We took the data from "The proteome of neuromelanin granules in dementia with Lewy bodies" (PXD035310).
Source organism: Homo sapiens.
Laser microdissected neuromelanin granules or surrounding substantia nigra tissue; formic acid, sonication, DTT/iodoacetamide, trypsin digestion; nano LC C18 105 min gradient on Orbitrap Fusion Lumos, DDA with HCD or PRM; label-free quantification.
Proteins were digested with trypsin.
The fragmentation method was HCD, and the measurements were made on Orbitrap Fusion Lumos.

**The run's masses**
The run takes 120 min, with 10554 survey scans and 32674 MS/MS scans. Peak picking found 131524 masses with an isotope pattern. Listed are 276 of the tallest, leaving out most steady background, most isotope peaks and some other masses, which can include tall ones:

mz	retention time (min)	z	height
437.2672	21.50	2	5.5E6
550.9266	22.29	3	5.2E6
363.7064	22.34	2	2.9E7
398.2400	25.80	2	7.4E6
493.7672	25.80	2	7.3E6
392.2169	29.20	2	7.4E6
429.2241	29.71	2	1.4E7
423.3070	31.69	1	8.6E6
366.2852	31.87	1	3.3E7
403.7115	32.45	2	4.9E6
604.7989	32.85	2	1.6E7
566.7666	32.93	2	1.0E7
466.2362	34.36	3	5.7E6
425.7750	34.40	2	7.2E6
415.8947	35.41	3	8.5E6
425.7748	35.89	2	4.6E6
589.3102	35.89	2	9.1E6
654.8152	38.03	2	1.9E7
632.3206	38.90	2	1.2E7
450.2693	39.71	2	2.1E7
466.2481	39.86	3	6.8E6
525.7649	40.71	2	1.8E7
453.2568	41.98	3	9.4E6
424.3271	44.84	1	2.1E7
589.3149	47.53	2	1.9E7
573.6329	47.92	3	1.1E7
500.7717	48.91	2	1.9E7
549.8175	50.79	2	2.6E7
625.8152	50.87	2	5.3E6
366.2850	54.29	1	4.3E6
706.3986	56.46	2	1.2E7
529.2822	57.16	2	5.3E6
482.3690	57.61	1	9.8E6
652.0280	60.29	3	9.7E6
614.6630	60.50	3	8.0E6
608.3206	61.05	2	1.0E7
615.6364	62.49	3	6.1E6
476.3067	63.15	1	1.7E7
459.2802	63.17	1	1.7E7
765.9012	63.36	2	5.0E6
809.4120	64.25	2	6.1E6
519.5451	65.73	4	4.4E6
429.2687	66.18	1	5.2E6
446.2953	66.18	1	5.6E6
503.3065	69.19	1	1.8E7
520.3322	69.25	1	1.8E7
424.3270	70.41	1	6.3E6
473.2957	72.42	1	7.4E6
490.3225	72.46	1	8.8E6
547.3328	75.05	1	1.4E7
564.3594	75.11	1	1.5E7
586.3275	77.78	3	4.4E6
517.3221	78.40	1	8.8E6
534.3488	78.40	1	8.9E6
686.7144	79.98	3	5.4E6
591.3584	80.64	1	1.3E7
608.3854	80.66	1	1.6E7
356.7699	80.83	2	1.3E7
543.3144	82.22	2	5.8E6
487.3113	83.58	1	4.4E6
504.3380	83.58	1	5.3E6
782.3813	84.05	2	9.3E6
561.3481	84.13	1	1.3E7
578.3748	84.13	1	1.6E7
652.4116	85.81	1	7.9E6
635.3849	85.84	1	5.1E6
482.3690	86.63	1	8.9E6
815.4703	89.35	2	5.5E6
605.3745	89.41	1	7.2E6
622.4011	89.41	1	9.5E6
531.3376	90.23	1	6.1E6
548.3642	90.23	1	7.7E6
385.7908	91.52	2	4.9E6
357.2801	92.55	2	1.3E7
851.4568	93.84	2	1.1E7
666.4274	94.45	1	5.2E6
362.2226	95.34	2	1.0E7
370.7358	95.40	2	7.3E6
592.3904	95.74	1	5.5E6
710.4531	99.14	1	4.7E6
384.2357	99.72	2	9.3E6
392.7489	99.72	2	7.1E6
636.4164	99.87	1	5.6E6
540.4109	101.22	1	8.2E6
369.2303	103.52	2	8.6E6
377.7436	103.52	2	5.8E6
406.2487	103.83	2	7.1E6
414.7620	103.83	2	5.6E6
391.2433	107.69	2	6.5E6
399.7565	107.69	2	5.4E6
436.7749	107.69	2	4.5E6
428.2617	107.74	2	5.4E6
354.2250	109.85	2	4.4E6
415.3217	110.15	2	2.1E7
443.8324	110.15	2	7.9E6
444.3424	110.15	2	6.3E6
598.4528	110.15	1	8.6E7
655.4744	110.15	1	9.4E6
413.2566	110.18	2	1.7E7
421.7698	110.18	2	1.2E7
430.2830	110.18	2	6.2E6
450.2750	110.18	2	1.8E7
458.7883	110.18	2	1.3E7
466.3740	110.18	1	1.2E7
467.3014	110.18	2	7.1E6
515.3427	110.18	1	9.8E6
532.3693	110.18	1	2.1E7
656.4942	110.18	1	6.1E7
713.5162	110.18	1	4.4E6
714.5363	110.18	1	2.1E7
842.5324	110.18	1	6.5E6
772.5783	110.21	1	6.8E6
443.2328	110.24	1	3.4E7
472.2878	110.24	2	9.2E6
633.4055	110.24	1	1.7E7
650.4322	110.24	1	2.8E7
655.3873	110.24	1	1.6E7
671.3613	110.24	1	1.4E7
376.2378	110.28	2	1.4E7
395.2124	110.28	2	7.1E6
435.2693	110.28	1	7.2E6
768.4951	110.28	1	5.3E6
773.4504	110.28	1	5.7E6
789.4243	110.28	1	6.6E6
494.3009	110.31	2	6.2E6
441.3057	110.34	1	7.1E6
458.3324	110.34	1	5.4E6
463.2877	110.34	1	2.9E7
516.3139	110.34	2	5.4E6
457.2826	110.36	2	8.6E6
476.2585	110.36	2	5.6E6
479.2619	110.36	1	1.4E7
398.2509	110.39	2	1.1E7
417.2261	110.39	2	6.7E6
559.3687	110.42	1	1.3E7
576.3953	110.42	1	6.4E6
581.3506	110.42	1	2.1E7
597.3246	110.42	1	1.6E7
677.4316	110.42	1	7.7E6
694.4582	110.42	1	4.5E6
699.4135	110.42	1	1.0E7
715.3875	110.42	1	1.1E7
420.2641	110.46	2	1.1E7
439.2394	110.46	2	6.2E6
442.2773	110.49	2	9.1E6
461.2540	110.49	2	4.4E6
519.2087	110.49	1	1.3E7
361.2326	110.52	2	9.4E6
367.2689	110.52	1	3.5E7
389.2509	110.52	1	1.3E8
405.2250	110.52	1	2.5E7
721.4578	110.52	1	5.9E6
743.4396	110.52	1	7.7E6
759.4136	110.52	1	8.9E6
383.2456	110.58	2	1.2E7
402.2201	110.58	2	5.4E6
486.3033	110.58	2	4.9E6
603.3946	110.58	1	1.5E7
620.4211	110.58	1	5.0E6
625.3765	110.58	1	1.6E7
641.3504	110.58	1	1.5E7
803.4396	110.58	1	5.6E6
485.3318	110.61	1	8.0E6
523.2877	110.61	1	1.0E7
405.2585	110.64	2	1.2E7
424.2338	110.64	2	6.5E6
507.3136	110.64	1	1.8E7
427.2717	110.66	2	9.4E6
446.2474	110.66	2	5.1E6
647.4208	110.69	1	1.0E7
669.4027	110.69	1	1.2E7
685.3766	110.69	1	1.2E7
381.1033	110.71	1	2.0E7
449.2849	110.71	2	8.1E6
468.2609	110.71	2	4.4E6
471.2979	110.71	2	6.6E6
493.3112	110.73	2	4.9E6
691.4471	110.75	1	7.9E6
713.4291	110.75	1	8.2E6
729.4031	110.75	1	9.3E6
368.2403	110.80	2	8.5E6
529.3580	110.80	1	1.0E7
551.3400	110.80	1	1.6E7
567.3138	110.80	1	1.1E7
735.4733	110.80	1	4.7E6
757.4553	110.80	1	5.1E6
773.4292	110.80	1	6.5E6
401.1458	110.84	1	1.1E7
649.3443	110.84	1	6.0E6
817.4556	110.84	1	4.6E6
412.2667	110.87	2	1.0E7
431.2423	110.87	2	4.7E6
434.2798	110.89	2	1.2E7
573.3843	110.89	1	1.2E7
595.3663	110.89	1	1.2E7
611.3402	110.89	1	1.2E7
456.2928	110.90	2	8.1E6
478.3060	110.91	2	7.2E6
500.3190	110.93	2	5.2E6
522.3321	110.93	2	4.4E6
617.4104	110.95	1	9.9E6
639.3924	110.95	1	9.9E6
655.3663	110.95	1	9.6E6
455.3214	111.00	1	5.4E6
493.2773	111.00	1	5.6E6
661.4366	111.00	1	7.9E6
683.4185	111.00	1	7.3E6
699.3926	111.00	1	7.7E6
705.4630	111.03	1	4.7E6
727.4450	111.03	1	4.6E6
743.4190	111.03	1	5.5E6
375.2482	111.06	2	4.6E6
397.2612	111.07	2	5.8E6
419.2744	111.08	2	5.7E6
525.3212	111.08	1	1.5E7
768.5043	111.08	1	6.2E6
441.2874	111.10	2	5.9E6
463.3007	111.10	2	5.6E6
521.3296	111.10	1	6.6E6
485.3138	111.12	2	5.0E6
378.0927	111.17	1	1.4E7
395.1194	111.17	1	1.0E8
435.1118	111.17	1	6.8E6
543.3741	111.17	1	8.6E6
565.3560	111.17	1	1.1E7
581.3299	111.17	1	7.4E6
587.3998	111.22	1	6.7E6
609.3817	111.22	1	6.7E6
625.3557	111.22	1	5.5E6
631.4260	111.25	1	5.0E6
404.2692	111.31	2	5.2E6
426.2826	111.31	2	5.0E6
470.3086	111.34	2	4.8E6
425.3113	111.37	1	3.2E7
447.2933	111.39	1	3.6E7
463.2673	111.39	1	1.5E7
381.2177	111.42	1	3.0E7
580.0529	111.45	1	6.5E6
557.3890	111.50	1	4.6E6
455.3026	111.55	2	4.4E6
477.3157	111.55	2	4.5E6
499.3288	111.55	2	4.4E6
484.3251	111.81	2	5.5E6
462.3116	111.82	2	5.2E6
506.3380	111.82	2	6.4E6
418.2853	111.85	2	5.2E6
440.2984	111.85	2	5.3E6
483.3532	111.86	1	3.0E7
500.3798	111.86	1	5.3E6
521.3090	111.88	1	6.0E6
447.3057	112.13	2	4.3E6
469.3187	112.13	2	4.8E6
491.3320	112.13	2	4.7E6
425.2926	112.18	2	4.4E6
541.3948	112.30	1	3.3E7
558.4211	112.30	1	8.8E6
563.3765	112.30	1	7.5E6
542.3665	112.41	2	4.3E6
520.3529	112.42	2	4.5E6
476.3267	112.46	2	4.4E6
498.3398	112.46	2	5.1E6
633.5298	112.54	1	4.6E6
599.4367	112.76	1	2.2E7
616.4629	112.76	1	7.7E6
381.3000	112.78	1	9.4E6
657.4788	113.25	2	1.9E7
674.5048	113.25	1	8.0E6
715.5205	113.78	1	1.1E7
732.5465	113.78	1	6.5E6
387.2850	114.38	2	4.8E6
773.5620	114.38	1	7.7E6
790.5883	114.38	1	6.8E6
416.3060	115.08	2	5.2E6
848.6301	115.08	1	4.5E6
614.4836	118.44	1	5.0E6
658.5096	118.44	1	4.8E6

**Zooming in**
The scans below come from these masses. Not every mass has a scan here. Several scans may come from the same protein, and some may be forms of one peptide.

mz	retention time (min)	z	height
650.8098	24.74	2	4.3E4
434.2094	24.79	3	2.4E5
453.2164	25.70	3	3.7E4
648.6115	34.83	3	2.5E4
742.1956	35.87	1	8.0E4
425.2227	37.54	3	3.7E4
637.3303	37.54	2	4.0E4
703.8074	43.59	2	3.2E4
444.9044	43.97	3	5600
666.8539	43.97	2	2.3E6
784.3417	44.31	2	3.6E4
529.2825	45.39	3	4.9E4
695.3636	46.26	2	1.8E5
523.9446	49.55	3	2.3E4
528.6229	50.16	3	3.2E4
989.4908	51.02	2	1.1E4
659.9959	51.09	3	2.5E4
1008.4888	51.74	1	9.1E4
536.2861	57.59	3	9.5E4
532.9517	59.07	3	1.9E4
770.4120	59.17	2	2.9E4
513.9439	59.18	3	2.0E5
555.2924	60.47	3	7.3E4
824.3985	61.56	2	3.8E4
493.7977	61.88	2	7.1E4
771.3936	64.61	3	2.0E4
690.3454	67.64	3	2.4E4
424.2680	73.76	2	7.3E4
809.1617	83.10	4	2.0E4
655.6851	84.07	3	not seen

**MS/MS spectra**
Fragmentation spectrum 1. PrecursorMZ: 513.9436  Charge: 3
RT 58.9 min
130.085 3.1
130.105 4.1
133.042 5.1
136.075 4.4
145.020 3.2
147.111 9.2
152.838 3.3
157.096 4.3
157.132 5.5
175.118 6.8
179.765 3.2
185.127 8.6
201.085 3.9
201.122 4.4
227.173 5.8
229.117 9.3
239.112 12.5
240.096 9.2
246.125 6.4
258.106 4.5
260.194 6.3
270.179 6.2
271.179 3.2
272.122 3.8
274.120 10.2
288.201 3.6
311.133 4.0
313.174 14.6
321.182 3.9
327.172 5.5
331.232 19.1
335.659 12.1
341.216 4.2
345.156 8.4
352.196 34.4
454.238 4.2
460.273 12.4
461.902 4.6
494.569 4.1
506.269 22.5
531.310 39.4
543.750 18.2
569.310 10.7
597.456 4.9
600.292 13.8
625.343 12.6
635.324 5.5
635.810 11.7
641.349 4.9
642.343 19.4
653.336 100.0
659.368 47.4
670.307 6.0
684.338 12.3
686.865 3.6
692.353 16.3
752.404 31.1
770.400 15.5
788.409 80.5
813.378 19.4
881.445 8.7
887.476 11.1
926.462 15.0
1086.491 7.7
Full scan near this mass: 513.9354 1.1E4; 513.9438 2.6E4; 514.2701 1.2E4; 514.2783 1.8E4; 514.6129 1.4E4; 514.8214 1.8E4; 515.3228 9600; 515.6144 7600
Peak identities: y1 +K 147.111; y2 +L 260.194; y3 +A 331.232; y4 +E 460.273; y5 +A 531.310; y6 +Q 659.368; y7 +E 788.409; y8 +V 887.476; b2 +TH 239.112; b3 +L 352.196; b5 +PG 506.269; b6 +F 653.336; b6²⁺ 327.172; b7 +V 752.404; b8 +E 881.445; y1-NH3 130.085; y6-NH3 642.343; y6-H2O²⁺ 321.182; y7-H2O 770.400; b6-H2O 635.324; a6 625.343; int(AL-CO) 157.132; int(AL) 185.127; int(AE) 201.085; int(VE-CO) 201.122; int(VE) 229.117; int(EQ-H2O) 240.096; int(EQ) 258.106; int(AEA) 272.122
Hits:
1. THLPGFVEQAEALK, near certain, 99%
Source protein: Peroxiredoxin-5, mitochondrial (PRDX5, P30044)
Looks chimeric with: GVIALC(+57.02)IEDGSIHR, 3+, precursor 513.94. Ions: b2 157.096; y1 175.118; b3 270.179; b4 341.216; y5 569.310; y6 684.338; y7 813.378; y8 926.462; y9 1086.491

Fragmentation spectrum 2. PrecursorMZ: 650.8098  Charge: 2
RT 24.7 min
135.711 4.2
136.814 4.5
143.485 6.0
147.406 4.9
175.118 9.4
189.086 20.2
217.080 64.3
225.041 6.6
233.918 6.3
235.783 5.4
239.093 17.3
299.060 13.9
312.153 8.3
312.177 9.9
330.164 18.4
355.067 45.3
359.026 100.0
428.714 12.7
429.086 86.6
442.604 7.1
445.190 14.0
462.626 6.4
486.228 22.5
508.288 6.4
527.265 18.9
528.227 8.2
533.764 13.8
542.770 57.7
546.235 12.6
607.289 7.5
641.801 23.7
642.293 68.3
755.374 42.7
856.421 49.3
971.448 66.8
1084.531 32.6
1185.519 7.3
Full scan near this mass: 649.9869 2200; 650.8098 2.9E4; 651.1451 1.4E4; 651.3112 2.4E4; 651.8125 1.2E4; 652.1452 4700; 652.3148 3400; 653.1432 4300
Peak identities: y1 +R 175.118; y2 +H 312.177; y4 +SQ 527.265; y5 +D 642.293; y6 +I 755.374; y7 +T 856.421; y7²⁺ 428.714; y8 +D 971.448; y8²⁺ 486.228; y9 +L 1084.531; y9²⁺ 542.770; y10²⁺ +E 607.289; b2 +SE 217.080; b3 +L 330.164; b4 +D 445.190; b5 +T 546.235; y9-H2O²⁺ 533.764; b3-H2O 312.153; b5-H2O 528.227; a2 189.086; p-H2O²⁺ 641.801
Hits:
1. SELDTIDSQHR, near certain, 99%
Source protein: Excitatory amino acid transporter 2 (SLC1A2, P43004)

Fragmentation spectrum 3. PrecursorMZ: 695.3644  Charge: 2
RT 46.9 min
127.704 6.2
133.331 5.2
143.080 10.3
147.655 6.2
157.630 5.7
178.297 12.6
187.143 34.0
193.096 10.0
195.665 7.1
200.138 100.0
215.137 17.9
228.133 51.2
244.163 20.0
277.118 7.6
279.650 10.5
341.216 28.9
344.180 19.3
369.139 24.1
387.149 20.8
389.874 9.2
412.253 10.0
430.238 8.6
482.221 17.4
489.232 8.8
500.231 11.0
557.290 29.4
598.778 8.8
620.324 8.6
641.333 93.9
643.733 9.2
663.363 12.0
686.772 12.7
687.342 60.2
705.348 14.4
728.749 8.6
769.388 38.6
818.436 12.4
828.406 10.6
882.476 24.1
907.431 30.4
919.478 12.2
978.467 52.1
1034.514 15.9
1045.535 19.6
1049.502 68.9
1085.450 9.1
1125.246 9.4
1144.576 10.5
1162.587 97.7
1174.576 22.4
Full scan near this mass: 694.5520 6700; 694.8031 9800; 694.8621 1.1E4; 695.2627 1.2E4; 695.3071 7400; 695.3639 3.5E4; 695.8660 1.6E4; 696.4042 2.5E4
Peak identities: y4 430.238; y6 +PN 641.333; y7 +Q 769.388; y8 +L 882.476; y9 +Y 1045.535; y10 +E 1174.576; b2 +TI 215.137; b3 +E 344.180; b5 +YL 620.324; b4-H2O 489.232; b7-NH3 828.406; a2 187.143
Hits:
1. TIEYLQPNPASR via the M+1 peak, very likely, 90%
Source protein: Endophilin-A1 (SH3GL2, Q99962) (or a close relative)

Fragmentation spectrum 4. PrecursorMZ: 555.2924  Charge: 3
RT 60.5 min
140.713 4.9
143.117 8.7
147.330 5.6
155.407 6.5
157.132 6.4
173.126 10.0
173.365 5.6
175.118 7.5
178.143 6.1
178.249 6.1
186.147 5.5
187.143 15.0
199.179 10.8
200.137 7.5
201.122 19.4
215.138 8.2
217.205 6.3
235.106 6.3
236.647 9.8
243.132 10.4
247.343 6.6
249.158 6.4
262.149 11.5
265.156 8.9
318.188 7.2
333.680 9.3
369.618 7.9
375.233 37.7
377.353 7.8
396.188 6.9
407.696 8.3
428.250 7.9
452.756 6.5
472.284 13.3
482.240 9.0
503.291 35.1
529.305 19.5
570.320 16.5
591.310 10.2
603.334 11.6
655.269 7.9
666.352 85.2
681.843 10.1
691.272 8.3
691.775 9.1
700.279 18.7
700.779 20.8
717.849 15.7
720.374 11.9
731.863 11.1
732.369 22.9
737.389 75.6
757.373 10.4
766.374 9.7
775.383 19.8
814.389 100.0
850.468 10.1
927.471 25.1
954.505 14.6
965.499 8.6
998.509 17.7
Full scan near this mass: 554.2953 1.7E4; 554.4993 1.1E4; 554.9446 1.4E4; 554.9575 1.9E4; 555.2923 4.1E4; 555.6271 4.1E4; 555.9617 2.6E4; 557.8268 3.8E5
Peak identities: y1 +R 175.118; y2 +S 262.149; y3 +L 375.233; y4 +Q 503.291; y5 +Y 666.352; y5²⁺ 333.680; y6 +A 737.389; y7 +I 850.468; y8 +D 965.499; b3 +(+57.02)-KLE 428.250; b5 +AA 570.320; b7 +ED 814.389; b7²⁺ 407.696; b8 +I 927.471; b9 +A 998.509; int(LS-CO) 173.126; int(LS) 201.122; int(LE-CO) 215.138; int(AY) 235.106; int(LE) 243.132
Hits:
1. (+57.02)-KLEAAEDIAYQLSR, toss-up, 40%
2. K(+57.02)LEAAEDIAYQLSR, long shot, 15%
3. KLE(+57.02)AAEDIAYQLSR, long shot, 10%
The site of the modification is ambiguous.
Source protein: Prohibitin 1 (PHB1, P35232), if the peptide is right

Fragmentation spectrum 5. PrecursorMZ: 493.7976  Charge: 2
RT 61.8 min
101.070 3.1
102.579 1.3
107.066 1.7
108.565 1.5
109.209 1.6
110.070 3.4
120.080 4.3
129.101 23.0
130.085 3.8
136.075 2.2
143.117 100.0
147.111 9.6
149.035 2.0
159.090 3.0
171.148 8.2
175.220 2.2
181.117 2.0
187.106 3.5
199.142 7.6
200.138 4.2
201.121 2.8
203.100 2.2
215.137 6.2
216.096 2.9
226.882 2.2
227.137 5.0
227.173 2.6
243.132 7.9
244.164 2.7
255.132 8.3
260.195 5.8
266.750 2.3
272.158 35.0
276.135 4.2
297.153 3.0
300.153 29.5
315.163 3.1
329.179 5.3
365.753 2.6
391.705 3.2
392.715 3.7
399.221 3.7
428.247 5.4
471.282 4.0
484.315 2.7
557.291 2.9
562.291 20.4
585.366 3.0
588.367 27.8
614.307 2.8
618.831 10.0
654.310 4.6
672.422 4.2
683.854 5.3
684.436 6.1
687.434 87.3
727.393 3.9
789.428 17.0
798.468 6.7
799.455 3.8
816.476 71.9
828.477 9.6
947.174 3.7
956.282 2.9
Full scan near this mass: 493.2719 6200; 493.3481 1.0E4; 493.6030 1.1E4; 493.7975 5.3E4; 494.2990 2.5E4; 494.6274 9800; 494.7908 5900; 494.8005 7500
Peak identities: y1 +K 147.111; y2 +L 260.195; y5 +SQL 588.367; y6 +V 687.434; y7 +E 816.476; b2 +(+57.02)-IE 300.153; b3 +V 399.221; b5 +SQ 614.307; b6 +L 727.393; y1-H2O 129.101; y1-NH3 130.085; y7-H2O 798.468; y7-NH3 799.455; a1 143.117; a2 272.158; int(VS) 187.106; int(SQ) 216.096; int(LL) 227.173; int(VSQ-H2O) 297.153; int(VSQ) 315.163; int(SQL) 329.179; int(VSQL) 428.247; immonium Q 101.070
Hits:
1. (+57.02)-IEVSQLLK, toss-up, 45%
2. (+57.02)-LEVSQILK, toss-up, 45%
Mass alone cannot separate the I and L versions.
Source protein: Leukocyte surface antigen CD47 (CD47, Q08722) (or a close relative)

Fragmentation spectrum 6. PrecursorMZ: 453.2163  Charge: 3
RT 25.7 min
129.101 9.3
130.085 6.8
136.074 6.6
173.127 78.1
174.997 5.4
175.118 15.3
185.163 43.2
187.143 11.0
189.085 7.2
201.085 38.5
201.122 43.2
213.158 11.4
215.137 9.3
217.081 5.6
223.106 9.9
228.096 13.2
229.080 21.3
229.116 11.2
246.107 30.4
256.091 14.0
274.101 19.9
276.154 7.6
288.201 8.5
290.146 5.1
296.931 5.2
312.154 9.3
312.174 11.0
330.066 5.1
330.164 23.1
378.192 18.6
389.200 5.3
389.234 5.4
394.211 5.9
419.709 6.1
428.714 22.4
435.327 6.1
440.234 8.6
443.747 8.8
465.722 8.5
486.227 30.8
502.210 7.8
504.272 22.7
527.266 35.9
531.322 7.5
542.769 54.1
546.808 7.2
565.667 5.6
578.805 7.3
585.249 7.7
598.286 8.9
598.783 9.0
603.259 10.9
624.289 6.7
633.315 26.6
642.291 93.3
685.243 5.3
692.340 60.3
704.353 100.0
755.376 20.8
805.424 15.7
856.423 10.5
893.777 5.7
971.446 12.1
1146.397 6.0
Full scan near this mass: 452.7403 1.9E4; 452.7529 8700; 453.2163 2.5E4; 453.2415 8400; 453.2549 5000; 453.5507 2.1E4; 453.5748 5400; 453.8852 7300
Compared with scan 2, this peptide measures about 57.02 Da heavier. Recurring here: scan 2's y4, y5, y6, y7, y7²⁺, y8, y8²⁺ and y9²⁺. Shifted by that mass: scan 2's b2 to 274.101, b4 to 502.210, b5 to 603.259.
Peak identities: y1 +R 175.118; y2 +H 312.174; y3 +Q 440.234; y4 +S 527.266; y5 +D 642.291; y6 +I 755.376; y6²⁺ 378.192; y7 +T 856.423; y7²⁺ 428.714; y8 +D 971.446; y8²⁺ 486.227; y9²⁺ +L 542.769; b2 +(+57.02)-SE 274.101; b4 +LD 502.210; b5 +T 603.259; y7-H2O²⁺ 419.709; y10-H2O²⁺ 598.286; y10-NH3²⁺ 598.783; b2-H2O 256.091; b5-H2O 585.249; a2 246.107; int(LDT-H2O) 312.154; int(LDT) 330.164
Hits:
1. (+57.02)-SELDTIDSQHR, likely, 70%
Source protein: Excitatory amino acid transporter 2 (SLC1A2, P43004), if the peptide is right

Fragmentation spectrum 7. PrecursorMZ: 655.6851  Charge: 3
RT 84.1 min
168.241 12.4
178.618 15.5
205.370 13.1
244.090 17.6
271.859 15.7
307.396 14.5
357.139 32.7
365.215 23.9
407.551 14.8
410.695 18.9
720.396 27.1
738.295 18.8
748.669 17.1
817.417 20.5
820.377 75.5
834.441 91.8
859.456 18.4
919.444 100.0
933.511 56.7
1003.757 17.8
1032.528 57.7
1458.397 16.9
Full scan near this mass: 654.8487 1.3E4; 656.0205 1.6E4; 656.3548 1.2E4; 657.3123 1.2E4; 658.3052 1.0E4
Peak identities: y3 +AFK 365.215; y7 720.396; y8 +N 834.441; y9 +V 933.511; b7 820.377; b7²⁺ 410.695; b8 +V 919.444; b9 +L 1032.528; y8-NH3 817.417
Hits:
1. (+57.02)-KEYGGLDVLVNNAGIAFK, long shot, 20%
2. K(+57.02)EYGGLDVLVNNAGIAFK, long shot, 5%
The site of the modification is ambiguous.
Source protein: Carbonyl reductase [NADPH] 1 (CBR1, P16152), if the peptide is right

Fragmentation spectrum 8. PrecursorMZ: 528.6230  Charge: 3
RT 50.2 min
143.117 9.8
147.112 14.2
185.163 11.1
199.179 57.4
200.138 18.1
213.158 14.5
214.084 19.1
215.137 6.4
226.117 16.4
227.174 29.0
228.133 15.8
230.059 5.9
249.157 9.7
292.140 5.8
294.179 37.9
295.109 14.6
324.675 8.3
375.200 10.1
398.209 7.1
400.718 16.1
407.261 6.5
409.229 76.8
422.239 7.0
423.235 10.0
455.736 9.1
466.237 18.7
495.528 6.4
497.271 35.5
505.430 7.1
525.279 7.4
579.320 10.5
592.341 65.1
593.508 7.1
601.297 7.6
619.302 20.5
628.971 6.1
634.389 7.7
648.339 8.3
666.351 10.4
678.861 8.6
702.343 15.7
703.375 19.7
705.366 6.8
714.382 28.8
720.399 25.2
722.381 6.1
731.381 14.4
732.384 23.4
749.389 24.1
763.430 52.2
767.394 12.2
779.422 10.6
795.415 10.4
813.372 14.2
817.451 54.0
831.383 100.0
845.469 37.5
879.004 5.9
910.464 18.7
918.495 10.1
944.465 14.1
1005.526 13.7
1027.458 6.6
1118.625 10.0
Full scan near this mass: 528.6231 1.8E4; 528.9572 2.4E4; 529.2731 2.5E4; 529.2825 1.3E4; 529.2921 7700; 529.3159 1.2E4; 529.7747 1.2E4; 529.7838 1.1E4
Peak identities: y1 +K 147.112; y2 +F 294.179; y3 +Q 422.239; y5 +GL 592.341; y6 +Q 720.399; y7 +P 817.451; y7²⁺ 409.229; y8 +T 918.495; y9 +S 1005.526; y10 +L 1118.625; y12²⁺ +TH 678.861; y13²⁺ +A 714.382; b2 +(+57.02)-VA 228.133; b4 +TH 466.237; b5 +L 579.320; b6 +S 666.351; b7 +T 767.394; y6-NH3 703.375; y7-NH3²⁺ 400.718; b6-H2O 648.339; b6-H2O²⁺ 324.675; b7-H2O 749.389; b7-H2O²⁺ 375.200; a2 200.138; int(PQ) 226.117; int(ATHL) 423.235
Hits:
1. (+57.02)-VATHLSTPQGLQFK, likely, 80%
Source protein: Tenascin-R (TNR, Q92752), if the peptide is right

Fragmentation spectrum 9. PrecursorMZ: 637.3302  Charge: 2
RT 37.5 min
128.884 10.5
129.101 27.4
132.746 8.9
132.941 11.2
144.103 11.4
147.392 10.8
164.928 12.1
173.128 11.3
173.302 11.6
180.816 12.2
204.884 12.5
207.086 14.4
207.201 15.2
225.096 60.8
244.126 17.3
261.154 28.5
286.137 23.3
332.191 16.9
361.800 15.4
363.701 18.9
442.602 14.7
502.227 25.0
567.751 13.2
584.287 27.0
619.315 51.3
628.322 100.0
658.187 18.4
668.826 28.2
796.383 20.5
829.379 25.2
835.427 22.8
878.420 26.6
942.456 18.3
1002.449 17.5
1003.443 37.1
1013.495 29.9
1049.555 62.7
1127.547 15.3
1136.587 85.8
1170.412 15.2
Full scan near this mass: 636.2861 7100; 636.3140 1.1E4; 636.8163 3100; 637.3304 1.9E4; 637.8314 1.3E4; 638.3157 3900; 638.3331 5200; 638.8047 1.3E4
Peak identities: y2 +NK 261.154; y3 +A 332.191; y7 835.427; y9 +TI 1049.555; y10 +S 1136.587; b2 +HS 225.096; b7 829.379; b8 +L 942.456; b9 +A 1013.495; b10 +N 1127.547; y1-H2O 129.101; y2-NH3 244.126; b2-H2O 207.086; p-H2O²⁺ 628.322
Hits:
1. HSTIFENLANK, near certain, 99%
Source protein: Serotransferrin (TF, P02787)

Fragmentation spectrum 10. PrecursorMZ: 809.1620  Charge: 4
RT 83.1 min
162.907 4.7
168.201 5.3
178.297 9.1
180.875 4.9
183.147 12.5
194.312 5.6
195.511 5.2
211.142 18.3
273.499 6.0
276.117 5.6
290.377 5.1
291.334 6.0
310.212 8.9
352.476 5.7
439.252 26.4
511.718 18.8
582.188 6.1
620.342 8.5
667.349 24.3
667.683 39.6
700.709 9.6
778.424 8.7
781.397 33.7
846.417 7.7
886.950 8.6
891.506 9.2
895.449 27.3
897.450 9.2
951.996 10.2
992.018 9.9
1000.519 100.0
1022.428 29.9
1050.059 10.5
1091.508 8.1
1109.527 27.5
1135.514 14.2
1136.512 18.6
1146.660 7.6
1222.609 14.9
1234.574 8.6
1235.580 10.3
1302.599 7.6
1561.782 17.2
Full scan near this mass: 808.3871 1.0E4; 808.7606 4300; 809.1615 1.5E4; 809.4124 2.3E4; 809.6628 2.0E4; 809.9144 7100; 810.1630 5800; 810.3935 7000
Peak identities: y7 897.450; y9 +PD 1109.527; y10 +L 1222.609; y13 +PEI 1561.782; y13²⁺ 781.397; y15²⁺ +VE 895.449; y16²⁺ +I 951.996; y17²⁺ +P 1000.519; y17³⁺ 667.349; y18²⁺ +V 1050.059; b9 1022.428; b10 +I 1135.514; b11 +V 1234.574; y9-H2O 1091.508; int(PI-CO) 183.147; int(PI) 211.142; int(IVP) 310.212; int(PIVE) 439.252; y17³⁺+i 667.683; b10+i 1136.512; b11+i 1235.580
Hits:
1. YASIC(+57.02)QQNGIVPIVEPEILPDGDH(+57.02)DLKR, long shot, 20%
2. YASIC(+57.02)QQNGIVPIVEPEILPDGDHDLK(+57.02)R, long shot, 5%
3. YASIC(+57.02)QQNGIVPIVEPEILPDGD(+57.02)HDLKR, long shot, 5%
4. YASIC(+57.02)QQNGIVPIVEPEILPDGDHD(+57.02)LKR, long shot, 5%
The site of the modification is ambiguous.
Source protein: Fructose-bisphosphate aldolase A (ALDOA, P04075) (or a close relative), if the peptide is right

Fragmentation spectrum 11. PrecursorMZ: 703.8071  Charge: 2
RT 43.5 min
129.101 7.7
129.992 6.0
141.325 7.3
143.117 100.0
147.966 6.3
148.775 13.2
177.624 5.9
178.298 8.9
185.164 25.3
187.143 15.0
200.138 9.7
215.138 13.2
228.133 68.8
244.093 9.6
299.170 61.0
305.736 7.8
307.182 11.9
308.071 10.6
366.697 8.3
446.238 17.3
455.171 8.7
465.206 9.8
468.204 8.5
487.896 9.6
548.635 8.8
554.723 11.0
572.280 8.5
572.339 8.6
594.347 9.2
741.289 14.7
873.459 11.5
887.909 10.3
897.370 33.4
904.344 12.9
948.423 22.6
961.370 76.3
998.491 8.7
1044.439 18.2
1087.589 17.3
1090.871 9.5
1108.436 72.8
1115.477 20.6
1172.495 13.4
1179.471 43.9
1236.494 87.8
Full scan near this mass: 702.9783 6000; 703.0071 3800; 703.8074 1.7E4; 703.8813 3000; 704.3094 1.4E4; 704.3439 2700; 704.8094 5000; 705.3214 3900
Peak identities: y4 465.206; y6 +M(+15.99)E 741.289; y7 +Y 904.344; y8 +G 961.370; y9 +F 1108.436; y9²⁺ 554.723; y10 +A 1179.471; y11 +G 1236.494; b2 +(+57.02)-IG 228.133; b3 +A 299.170; b4 +F 446.238; y1-H2O 129.101; y8-CH4SO 897.370; y9-CH4SO 1044.439; y10-CH4SO 1115.477; y11-CH4SO 1172.495; a1 143.117; a2 200.138
Hits:
1. (+57.02)-IGAFGYM(+15.99)EC(+57.02)SAK, very likely, 85%
Source protein: Transforming protein RhoA (RHOA, P61586)

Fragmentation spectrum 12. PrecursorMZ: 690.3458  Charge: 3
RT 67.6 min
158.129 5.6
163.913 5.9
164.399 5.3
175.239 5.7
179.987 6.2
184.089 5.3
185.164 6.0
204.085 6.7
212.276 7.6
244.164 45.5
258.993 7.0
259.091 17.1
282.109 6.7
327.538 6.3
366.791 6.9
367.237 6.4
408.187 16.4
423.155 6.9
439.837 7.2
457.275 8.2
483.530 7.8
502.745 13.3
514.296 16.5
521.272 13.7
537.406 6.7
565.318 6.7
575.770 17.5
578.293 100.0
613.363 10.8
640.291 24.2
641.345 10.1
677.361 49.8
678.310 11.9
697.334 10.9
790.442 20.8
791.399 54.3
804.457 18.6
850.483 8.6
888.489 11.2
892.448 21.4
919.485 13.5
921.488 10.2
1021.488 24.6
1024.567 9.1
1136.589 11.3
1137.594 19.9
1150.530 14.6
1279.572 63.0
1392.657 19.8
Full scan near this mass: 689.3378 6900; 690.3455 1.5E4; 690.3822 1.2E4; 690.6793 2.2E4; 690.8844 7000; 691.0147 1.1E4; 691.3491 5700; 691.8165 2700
Peak identities: y3 +M(+15.99)NK 408.187; y4 +L 521.272; y5 +G 578.293; y6 +V 677.361; y7 +L 790.442; y8 +E 919.485; b5 678.310; b6 +I 791.399; b7 +T 892.448; b8 +E 1021.488; b9 +E 1150.530; b9²⁺ 575.770; b10 +E 1279.572; b10²⁺ 640.291; b11 +L 1392.657; y4-CH4SO 457.275; y5-CH4SO 514.296; y6-CH4SO 613.363; int(EE) 259.091
Hits:
1. (+57.02)-FRSETITEEELVGLM(+15.99)NK, long shot, 30%
2. FRSE(+57.02)TITEEELVGLM(+15.99)NK, long shot, 15%
The site of the modification is ambiguous.
Source protein: Carbonyl reductase [NADPH] 1 (CBR1, P16152), if the peptide is right

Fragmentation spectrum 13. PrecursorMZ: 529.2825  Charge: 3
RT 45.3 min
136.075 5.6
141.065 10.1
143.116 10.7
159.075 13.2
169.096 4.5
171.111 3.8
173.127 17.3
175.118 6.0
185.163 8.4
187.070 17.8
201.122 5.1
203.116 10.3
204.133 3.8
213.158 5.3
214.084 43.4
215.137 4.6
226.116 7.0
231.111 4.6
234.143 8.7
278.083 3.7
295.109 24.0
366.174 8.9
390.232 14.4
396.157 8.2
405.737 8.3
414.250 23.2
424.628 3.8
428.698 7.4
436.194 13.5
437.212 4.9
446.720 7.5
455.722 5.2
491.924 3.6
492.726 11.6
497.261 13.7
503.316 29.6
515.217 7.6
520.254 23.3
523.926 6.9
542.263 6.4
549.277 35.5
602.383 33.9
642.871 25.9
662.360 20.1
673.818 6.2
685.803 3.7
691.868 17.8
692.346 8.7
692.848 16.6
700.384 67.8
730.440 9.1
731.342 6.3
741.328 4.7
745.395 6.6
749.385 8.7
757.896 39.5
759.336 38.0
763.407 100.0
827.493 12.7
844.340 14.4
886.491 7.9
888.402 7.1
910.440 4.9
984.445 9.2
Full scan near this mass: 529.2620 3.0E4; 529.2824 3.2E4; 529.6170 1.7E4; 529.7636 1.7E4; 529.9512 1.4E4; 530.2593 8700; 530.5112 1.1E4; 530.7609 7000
Peak identities: y2 +SK 234.143; y3 +K(+27.99) 390.232; y4 +I 503.316; y5 +V 602.383; y6 +Q 730.440; y7 +P 827.493; y7²⁺ 414.250; y11²⁺ 642.871; y12²⁺ +D 700.384; y13²⁺ +D 757.896; b2 +AD 187.070; b5 +DGR 515.217; b7 +PF 759.336; b8²⁺ +P 428.698; b9 +Q 984.445; b9²⁺ 492.726; b10²⁺ +V 542.263; y7-NH3²⁺ 405.737; y12-NH3²⁺ 691.868; y13-NH3²⁺ 749.385; b7-H2O 741.328; a2 159.075; a7 731.342; int(VI-CO) 185.163; int(VI) 213.158; int(PQ) 226.116
Hits:
1. ADDGRPFPQVIK(+27.99)SK, likely, 75%
2. ADDGRPFPQVIKSK(+27.99), long shot, 15%
The site of the modification is ambiguous.
Source protein: Fructose-bisphosphate aldolase A (ALDOA, P04075)

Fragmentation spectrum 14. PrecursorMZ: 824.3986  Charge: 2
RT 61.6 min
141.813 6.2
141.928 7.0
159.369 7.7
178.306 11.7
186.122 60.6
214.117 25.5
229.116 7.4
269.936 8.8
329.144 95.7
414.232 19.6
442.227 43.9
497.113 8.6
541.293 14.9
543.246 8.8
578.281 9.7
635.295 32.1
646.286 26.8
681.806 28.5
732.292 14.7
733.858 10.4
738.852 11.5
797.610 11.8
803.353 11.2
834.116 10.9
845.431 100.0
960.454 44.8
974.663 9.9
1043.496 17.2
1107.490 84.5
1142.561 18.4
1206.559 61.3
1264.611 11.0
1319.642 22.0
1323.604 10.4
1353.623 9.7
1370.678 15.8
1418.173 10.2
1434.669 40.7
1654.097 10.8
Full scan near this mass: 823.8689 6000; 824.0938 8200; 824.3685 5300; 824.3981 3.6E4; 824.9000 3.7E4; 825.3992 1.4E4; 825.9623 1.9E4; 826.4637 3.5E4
Peak identities: y7 635.295; y9 +PL 845.431; y10 +D 960.454; y11 +M(+15.99) 1107.490; y12 +V 1206.559; y13 +I 1319.642; y14 +D 1434.669; b2 +(+57.02)-GV 214.117; b3 +D 329.144; b4 +I 442.227; b5 +V 541.293; b7 +M(+15.99)D 803.353; y11-CH4SO 1043.496; y12-CH4SO 1142.561; y14-CH4SO 1370.678; a2 186.122; a4 414.232; int(DI) 229.116
Hits:
1. (+57.02)-GVDIVM(+15.99)DPLGGSDTAK, toss-up, 60%
Source protein: Synaptic vesicle membrane protein VAT-1 homolog (VAT1, Q99536), if the peptide is right

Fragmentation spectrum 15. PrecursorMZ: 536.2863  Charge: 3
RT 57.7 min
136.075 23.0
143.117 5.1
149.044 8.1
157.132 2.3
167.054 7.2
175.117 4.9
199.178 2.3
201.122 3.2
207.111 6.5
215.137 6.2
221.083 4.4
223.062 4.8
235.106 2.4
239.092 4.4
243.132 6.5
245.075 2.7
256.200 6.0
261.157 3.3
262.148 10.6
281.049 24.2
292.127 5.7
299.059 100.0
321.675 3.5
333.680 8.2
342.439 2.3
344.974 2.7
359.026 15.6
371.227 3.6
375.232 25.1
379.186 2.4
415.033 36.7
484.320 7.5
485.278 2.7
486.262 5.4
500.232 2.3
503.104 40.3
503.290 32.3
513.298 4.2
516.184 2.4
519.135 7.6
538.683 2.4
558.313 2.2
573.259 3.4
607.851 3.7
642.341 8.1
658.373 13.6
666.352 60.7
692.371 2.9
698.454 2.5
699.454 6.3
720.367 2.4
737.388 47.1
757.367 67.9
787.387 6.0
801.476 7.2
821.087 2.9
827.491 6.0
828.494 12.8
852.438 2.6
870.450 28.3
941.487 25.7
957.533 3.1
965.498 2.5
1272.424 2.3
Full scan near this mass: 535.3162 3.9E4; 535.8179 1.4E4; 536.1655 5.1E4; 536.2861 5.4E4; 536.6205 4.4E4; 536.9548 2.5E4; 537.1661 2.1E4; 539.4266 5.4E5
Peak identities: y1 +R 175.117; y2 +S 262.148; y3 +L 375.232; y4 +Q 503.290; y5 +Y 666.352; y5²⁺ 333.680; y6 +A 737.388; y8 +DI 965.498; b3 +KLE 371.227; b5 +AA 513.298; b6 +E 642.341; b6²⁺ 321.675; b7 +D 757.367; b7²⁺ 379.186; b8 +I 870.450; b9 +A 941.487; y4-H2O 485.278; y4-NH3 486.262; y6-NH3 720.367; b8-H2O 852.438; int(LS) 201.122; int(AY-CO) 207.111; int(LE-CO) 215.137; int(AY) 235.106; int(LE) 243.132; int(ED) 245.075; int(YQ) 292.127; immonium Y 136.075
Hits:
1. KLEAAEDIAYQLSR, near certain, 99%
Source protein: Prohibitin 1 (PHB1, P35232)

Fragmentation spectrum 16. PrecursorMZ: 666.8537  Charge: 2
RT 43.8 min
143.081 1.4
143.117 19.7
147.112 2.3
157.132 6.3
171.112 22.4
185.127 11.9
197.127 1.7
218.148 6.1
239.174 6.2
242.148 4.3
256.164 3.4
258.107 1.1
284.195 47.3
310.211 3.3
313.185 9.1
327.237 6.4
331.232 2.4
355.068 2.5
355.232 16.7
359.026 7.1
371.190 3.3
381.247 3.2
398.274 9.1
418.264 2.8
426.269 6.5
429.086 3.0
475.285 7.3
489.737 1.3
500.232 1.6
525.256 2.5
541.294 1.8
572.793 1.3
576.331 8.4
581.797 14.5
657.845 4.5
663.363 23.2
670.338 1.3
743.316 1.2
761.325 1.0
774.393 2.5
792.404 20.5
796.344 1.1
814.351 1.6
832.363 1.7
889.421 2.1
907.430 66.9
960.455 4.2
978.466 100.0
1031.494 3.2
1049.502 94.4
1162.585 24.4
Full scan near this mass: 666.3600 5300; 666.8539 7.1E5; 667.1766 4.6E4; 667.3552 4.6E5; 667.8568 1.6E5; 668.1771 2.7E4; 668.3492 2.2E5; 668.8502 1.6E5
Peak identities: y1 +K 147.112; y2 +A 218.148; y3 +I 331.232; y4 +S 418.264; y5 +G 475.285; y6 +T 576.331; y7 +S 663.363; y8 +E 792.404; y9 +D 907.430; y10 +A 978.466; y10²⁺ 489.737; y11 +A 1049.502; y11²⁺ 525.256; y12 +L 1162.585; y12²⁺ 581.797; b2 +GI 171.112; b3 +L 284.195; b4 +A 355.232; b5 +A 426.269; b6 +D 541.294; b7 +E 670.338; y8-H2O 774.393; y9-H2O 889.421; y10-H2O 960.455; y11-H2O 1031.494; y12-H2O²⁺ 572.793; a2 143.117; a4 327.237; a5 398.274; p-H2O²⁺ 657.845; int(AA) 143.081; int(LA-CO) 157.132; int(LA) 185.127; int(LAA) 256.164; int(AAD) 258.107; int(LAAD) 371.190
Hits:
1. GILAADESTGSIAK, near certain, 99%
Source protein: Fructose-bisphosphate aldolase A (ALDOA, P04075)

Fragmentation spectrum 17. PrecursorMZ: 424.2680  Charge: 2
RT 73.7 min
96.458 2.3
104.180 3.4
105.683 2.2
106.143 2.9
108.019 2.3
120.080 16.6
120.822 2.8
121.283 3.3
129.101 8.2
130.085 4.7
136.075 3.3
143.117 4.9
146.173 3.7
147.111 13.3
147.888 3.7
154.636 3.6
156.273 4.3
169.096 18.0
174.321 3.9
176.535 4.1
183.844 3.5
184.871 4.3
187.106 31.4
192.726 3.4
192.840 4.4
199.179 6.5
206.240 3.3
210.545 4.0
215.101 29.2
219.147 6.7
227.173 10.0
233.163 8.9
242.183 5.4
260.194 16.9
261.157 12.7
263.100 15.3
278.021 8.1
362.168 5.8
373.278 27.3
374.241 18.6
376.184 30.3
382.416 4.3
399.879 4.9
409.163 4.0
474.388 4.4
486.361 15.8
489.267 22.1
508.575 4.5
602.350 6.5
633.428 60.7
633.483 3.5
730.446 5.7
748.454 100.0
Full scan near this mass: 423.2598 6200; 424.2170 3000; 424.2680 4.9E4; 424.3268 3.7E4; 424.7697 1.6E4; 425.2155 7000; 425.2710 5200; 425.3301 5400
Peak identities: y1 +K 147.111; y2 +L 260.194; y3 +L 373.278; y4 +I 486.361; y5 +F 633.428; y6 +D 748.454; b2 +VD 215.101; b3 +F 362.168; y1-H2O 129.101; y1-NH3 130.085; y2-H2O 242.183; y6-H2O 730.446; a2 187.106; int(IL-CO) 199.179; int(IL) 227.173; int(FI-CO) 233.163; int(FI) 261.157; int(DF) 263.100; int(FIL) 374.241; int(DFI) 376.184; int(DFIL) 489.267; immonium F 120.080
Hits:
1. VDFILLK, near certain, 99%
Source protein: Tenascin-R (TNR, Q92752)

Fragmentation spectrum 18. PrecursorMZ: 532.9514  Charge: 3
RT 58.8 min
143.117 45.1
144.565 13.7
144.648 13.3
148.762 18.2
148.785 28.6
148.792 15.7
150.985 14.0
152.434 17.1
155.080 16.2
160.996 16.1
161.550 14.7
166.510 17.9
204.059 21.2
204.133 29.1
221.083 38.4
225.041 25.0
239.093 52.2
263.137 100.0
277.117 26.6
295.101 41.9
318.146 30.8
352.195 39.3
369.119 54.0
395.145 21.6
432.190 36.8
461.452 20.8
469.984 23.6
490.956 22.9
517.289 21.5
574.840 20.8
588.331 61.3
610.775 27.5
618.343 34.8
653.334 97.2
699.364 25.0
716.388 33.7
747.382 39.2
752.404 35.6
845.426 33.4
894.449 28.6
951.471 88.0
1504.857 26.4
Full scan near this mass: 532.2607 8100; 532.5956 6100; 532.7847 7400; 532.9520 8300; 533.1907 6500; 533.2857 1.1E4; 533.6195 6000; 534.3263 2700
Peak identities: y1 +K(+57.02) 204.133; y4 +EAL 517.289; y5 +A 588.331; y6 +Q 716.388; y7 +E 845.426; b3 +THL 352.195; b6 +PGF 653.334; b7 +V 752.404; y6-NH3 699.364
Hits:
1. THLPGFVEQAEALK(+57.02), toss-up, 40%
Source protein: Peroxiredoxin-5, mitochondrial (PRDX5, P30044), if the peptide is right

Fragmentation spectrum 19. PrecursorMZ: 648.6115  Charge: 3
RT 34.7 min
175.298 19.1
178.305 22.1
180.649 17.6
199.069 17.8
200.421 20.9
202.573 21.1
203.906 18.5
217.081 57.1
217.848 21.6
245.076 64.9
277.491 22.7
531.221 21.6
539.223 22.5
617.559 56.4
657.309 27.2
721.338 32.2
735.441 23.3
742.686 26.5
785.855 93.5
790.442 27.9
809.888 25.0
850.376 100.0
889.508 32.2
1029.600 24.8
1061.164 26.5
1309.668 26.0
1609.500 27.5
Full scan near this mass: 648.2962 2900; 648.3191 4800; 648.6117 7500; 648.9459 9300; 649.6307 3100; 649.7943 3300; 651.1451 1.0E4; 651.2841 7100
Peak identities: y7 790.442; y8 +V 889.508; y12²⁺ 721.338; y13²⁺ +E 785.855; y14²⁺ +E 850.376; b2 +DE 245.076; a2 217.081
Hits:
1. DEEEEM(+15.99)M(+15.99)EVSLDATKR, very likely, 90%
Source protein: Tenascin-R (TNR, Q92752)

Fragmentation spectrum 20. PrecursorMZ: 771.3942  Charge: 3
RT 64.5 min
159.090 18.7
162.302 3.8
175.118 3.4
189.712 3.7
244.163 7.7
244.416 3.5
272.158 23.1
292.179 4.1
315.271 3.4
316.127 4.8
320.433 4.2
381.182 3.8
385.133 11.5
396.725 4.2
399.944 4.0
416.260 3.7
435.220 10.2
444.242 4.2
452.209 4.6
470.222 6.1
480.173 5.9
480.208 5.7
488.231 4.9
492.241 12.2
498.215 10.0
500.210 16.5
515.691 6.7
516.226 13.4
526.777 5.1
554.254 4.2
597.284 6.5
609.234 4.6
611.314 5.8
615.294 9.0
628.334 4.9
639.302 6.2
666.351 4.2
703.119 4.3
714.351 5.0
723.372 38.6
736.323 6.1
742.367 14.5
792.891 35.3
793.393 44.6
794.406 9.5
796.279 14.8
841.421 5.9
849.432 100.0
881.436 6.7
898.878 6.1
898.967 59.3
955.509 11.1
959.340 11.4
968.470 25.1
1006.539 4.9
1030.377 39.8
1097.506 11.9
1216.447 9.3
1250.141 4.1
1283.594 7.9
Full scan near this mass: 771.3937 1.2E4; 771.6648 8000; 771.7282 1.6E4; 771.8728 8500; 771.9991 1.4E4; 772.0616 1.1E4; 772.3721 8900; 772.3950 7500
Peak identities: y1 +R 175.118; y3 +QI 416.260; y5 +PN(+0.98) 628.334; y9²⁺ 526.777; y13²⁺ 742.367; y14²⁺ +T 792.891; y15²⁺ +L 849.432; y16²⁺ +V 898.967; y17²⁺ +L 955.509; b5 516.226; b6 +V 615.294; y5-NH3 611.314; b4-H2O 385.133; b5-H2O 498.215; b6-H2O 597.284; a5 488.231; int(AVT) 272.158; y14²⁺+i 793.393
Hits:
1. EGDTLVLTC(+57.02)AVTGNPRPN(+0.98)QIR, likely, 80%
2. EGDTLVLTC(+57.02)AVTGNPRPNQ(+0.98)IR, long shot, 5%
The site of the modification is ambiguous.
Source protein: Cell adhesion molecule 4 (CADM4, Q8NFZ8)

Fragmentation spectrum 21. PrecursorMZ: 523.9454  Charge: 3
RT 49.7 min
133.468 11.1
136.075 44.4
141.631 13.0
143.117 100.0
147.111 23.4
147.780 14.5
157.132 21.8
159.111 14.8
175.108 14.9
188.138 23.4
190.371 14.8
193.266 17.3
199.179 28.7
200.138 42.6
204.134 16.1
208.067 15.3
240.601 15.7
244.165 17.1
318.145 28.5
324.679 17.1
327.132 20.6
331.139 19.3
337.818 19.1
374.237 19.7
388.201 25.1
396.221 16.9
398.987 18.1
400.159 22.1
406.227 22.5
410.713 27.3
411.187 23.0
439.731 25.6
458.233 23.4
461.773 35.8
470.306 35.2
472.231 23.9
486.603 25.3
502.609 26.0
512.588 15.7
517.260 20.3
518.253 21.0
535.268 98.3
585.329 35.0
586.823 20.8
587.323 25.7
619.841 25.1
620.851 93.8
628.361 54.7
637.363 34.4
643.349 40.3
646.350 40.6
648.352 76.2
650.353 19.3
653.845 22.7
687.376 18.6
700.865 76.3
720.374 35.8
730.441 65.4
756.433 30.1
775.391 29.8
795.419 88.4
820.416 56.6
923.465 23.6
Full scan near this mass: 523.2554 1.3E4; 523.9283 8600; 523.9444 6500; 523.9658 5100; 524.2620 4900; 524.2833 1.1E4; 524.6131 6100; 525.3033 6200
Peak identities: y1 +K 147.111; y4 +TSA 406.227; y5 +E 535.268; y6 +I 648.352; y6²⁺ 324.679; y7 +F 795.419; b2 +AK 200.138; b6 628.361; b7 +M(+15.99) 775.391; b7²⁺ 388.201; y5-H2O 517.260; p-CH4SO³⁺ 502.609
Hits:
1. AKELSVM(+15.99)FIETSAK, near certain, 99%
Source protein: Ras-related protein Rab-6B (RAB6B, Q9NRW1)

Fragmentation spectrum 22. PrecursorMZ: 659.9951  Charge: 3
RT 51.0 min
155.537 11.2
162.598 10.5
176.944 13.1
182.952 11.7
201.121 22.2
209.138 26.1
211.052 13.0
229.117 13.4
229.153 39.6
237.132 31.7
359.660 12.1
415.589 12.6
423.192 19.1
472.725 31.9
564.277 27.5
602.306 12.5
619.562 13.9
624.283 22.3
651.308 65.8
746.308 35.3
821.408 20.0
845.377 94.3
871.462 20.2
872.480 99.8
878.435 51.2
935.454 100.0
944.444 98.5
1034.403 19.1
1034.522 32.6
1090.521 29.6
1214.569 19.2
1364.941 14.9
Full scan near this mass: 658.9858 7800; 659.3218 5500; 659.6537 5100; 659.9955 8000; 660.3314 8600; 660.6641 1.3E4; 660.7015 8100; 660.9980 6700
Peak identities: y6 564.277; y7 +S 651.308; y9 +GI 821.408; y10 +G 878.435; y11 +G 935.454; y12 +V 1034.522; b6 746.308; b7 +V 845.377; b7²⁺ 423.192; b8 +V 944.444; b8²⁺ 472.725; b12 1214.569; y2-NH3 201.121; y11-CH4SO 871.462
Hits:
1. (+42.01)-SNKC(+57.02)DVVVVGGGISGM(+15.99)AAAK, very likely, 90%
Source protein: Amine oxidase [flavin-containing] B (MAOB, P27338)

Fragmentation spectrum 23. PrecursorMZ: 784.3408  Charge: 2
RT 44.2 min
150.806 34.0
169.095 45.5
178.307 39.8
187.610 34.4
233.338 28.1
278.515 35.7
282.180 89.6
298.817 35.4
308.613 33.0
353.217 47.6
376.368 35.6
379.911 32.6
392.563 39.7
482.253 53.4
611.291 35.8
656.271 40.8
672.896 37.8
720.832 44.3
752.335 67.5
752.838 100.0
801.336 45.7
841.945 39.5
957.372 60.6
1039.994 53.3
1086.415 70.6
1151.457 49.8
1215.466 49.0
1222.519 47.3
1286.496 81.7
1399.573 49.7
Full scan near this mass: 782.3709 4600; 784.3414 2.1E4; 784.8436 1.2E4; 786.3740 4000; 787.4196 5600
Peak identities: y5 656.271; y7 +WD 957.372; y8 +E 1086.415; y9 +E 1215.466; y10 +A 1286.496; y11 +L 1399.573; b2 +AP 169.095; b3 +L 282.180; b4 +A 353.217; b5 +E 482.253; b6 +E 611.291; y9-CH4SO 1151.457; p-CH4SO²⁺ 752.335; p-CH4SO²⁺+i 752.838
Hits:
1. APLAEEWDNM(+15.99)TM(+15.99)K, near certain, 99%
Source protein: Amine oxidase [flavin-containing] B (MAOB, P27338)

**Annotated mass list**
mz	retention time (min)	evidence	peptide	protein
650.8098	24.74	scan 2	SELDTIDSQHR	SLC1A2
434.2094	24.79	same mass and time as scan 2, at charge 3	SELDTIDSQHR	SLC1A2
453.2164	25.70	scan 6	(+57.02)-SELDTIDSQHR (uncertain)	SLC1A2, if the peptide is right
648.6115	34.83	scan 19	DEEEEM(+15.99)M(+15.99)EVSLDATKR	TNR
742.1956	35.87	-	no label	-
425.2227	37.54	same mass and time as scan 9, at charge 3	HSTIFENLANK	TF
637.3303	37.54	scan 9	HSTIFENLANK	TF
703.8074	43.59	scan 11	(+57.02)-IGAFGYM(+15.99)EC(+57.02)SAK	RHOA
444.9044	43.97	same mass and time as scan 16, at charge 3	GILAADESTGSIAK	ALDOA
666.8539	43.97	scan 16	GILAADESTGSIAK	ALDOA
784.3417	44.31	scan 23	APLAEEWDNM(+15.99)TM(+15.99)K	MAOB
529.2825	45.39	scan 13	ADDGRPFPQVIK(+27.99)SK (site uncertain)	ALDOA
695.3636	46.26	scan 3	TIEYLQPNPASR via the M+1 peak	SH3GL2 (or a close relative)
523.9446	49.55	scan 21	AKELSVM(+15.99)FIETSAK	RAB6B
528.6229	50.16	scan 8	(+57.02)-VATHLSTPQGLQFK (uncertain)	TNR, if the peptide is right
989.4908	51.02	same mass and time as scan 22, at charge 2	(+42.01)-SNKC(+57.02)DVVVVGGGISGM(+15.99)AAAK	MAOB
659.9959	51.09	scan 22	(+42.01)-SNKC(+57.02)DVVVVGGGISGM(+15.99)AAAK	MAOB
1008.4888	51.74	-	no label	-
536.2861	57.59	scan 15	KLEAAEDIAYQLSR	PHB1
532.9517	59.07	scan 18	THLPGFVEQAEALK(+57.02) (only a guess)	PRDX5, if the peptide is right
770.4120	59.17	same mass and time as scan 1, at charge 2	THLPGFVEQAEALK	PRDX5
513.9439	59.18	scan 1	THLPGFVEQAEALK	PRDX5
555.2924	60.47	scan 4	(+57.02)-KLEAAEDIAYQLSR (only a guess)	PHB1, if the peptide is right
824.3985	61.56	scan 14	(+57.02)-GVDIVM(+15.99)DPLGGSDTAK (uncertain)	VAT1, if the peptide is right
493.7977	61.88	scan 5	(+57.02)-IEVSQLLK (I or L uncertain)	CD47 (or a close relative)
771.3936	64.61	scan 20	EGDTLVLTC(+57.02)AVTGNPRPN(+0.98)QIR (site uncertain)	CADM4
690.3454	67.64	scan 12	(+57.02)-FRSETITEEELVGLM(+15.99)NK (only a guess)	CBR1, if the peptide is right
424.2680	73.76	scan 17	VDFILLK	TNR
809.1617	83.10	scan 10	YASIC(+57.02)QQNGIVPIVEPEILPDGDH(+57.02)DLKR (only a guess)	ALDOA (or a close relative), if the peptide is right
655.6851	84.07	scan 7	(+57.02)-KEYGGLDVLVNNAGIAFK (only a guess)	CBR1, if the peptide is right

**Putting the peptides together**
- Scans 13 and 16: 2 peptides of Fructose-bisphosphate aldolase A (ALDOA, P04075). These scans cover residues 29-42 and 88-101 of its 364 residues. Scan 10 may belong here too.
- Scans 17 and 19: 2 peptides of Tenascin-R (TNR, Q92752). These scans cover residues 531-537 and 812-827 of its 1358 residues. Scan 8 may belong here too.
- Scans 22 and 23: 2 peptides of Amine oxidase [flavin-containing] B (MAOB, P27338). These scans cover residues 2-21 and 137-149 of its 520 residues.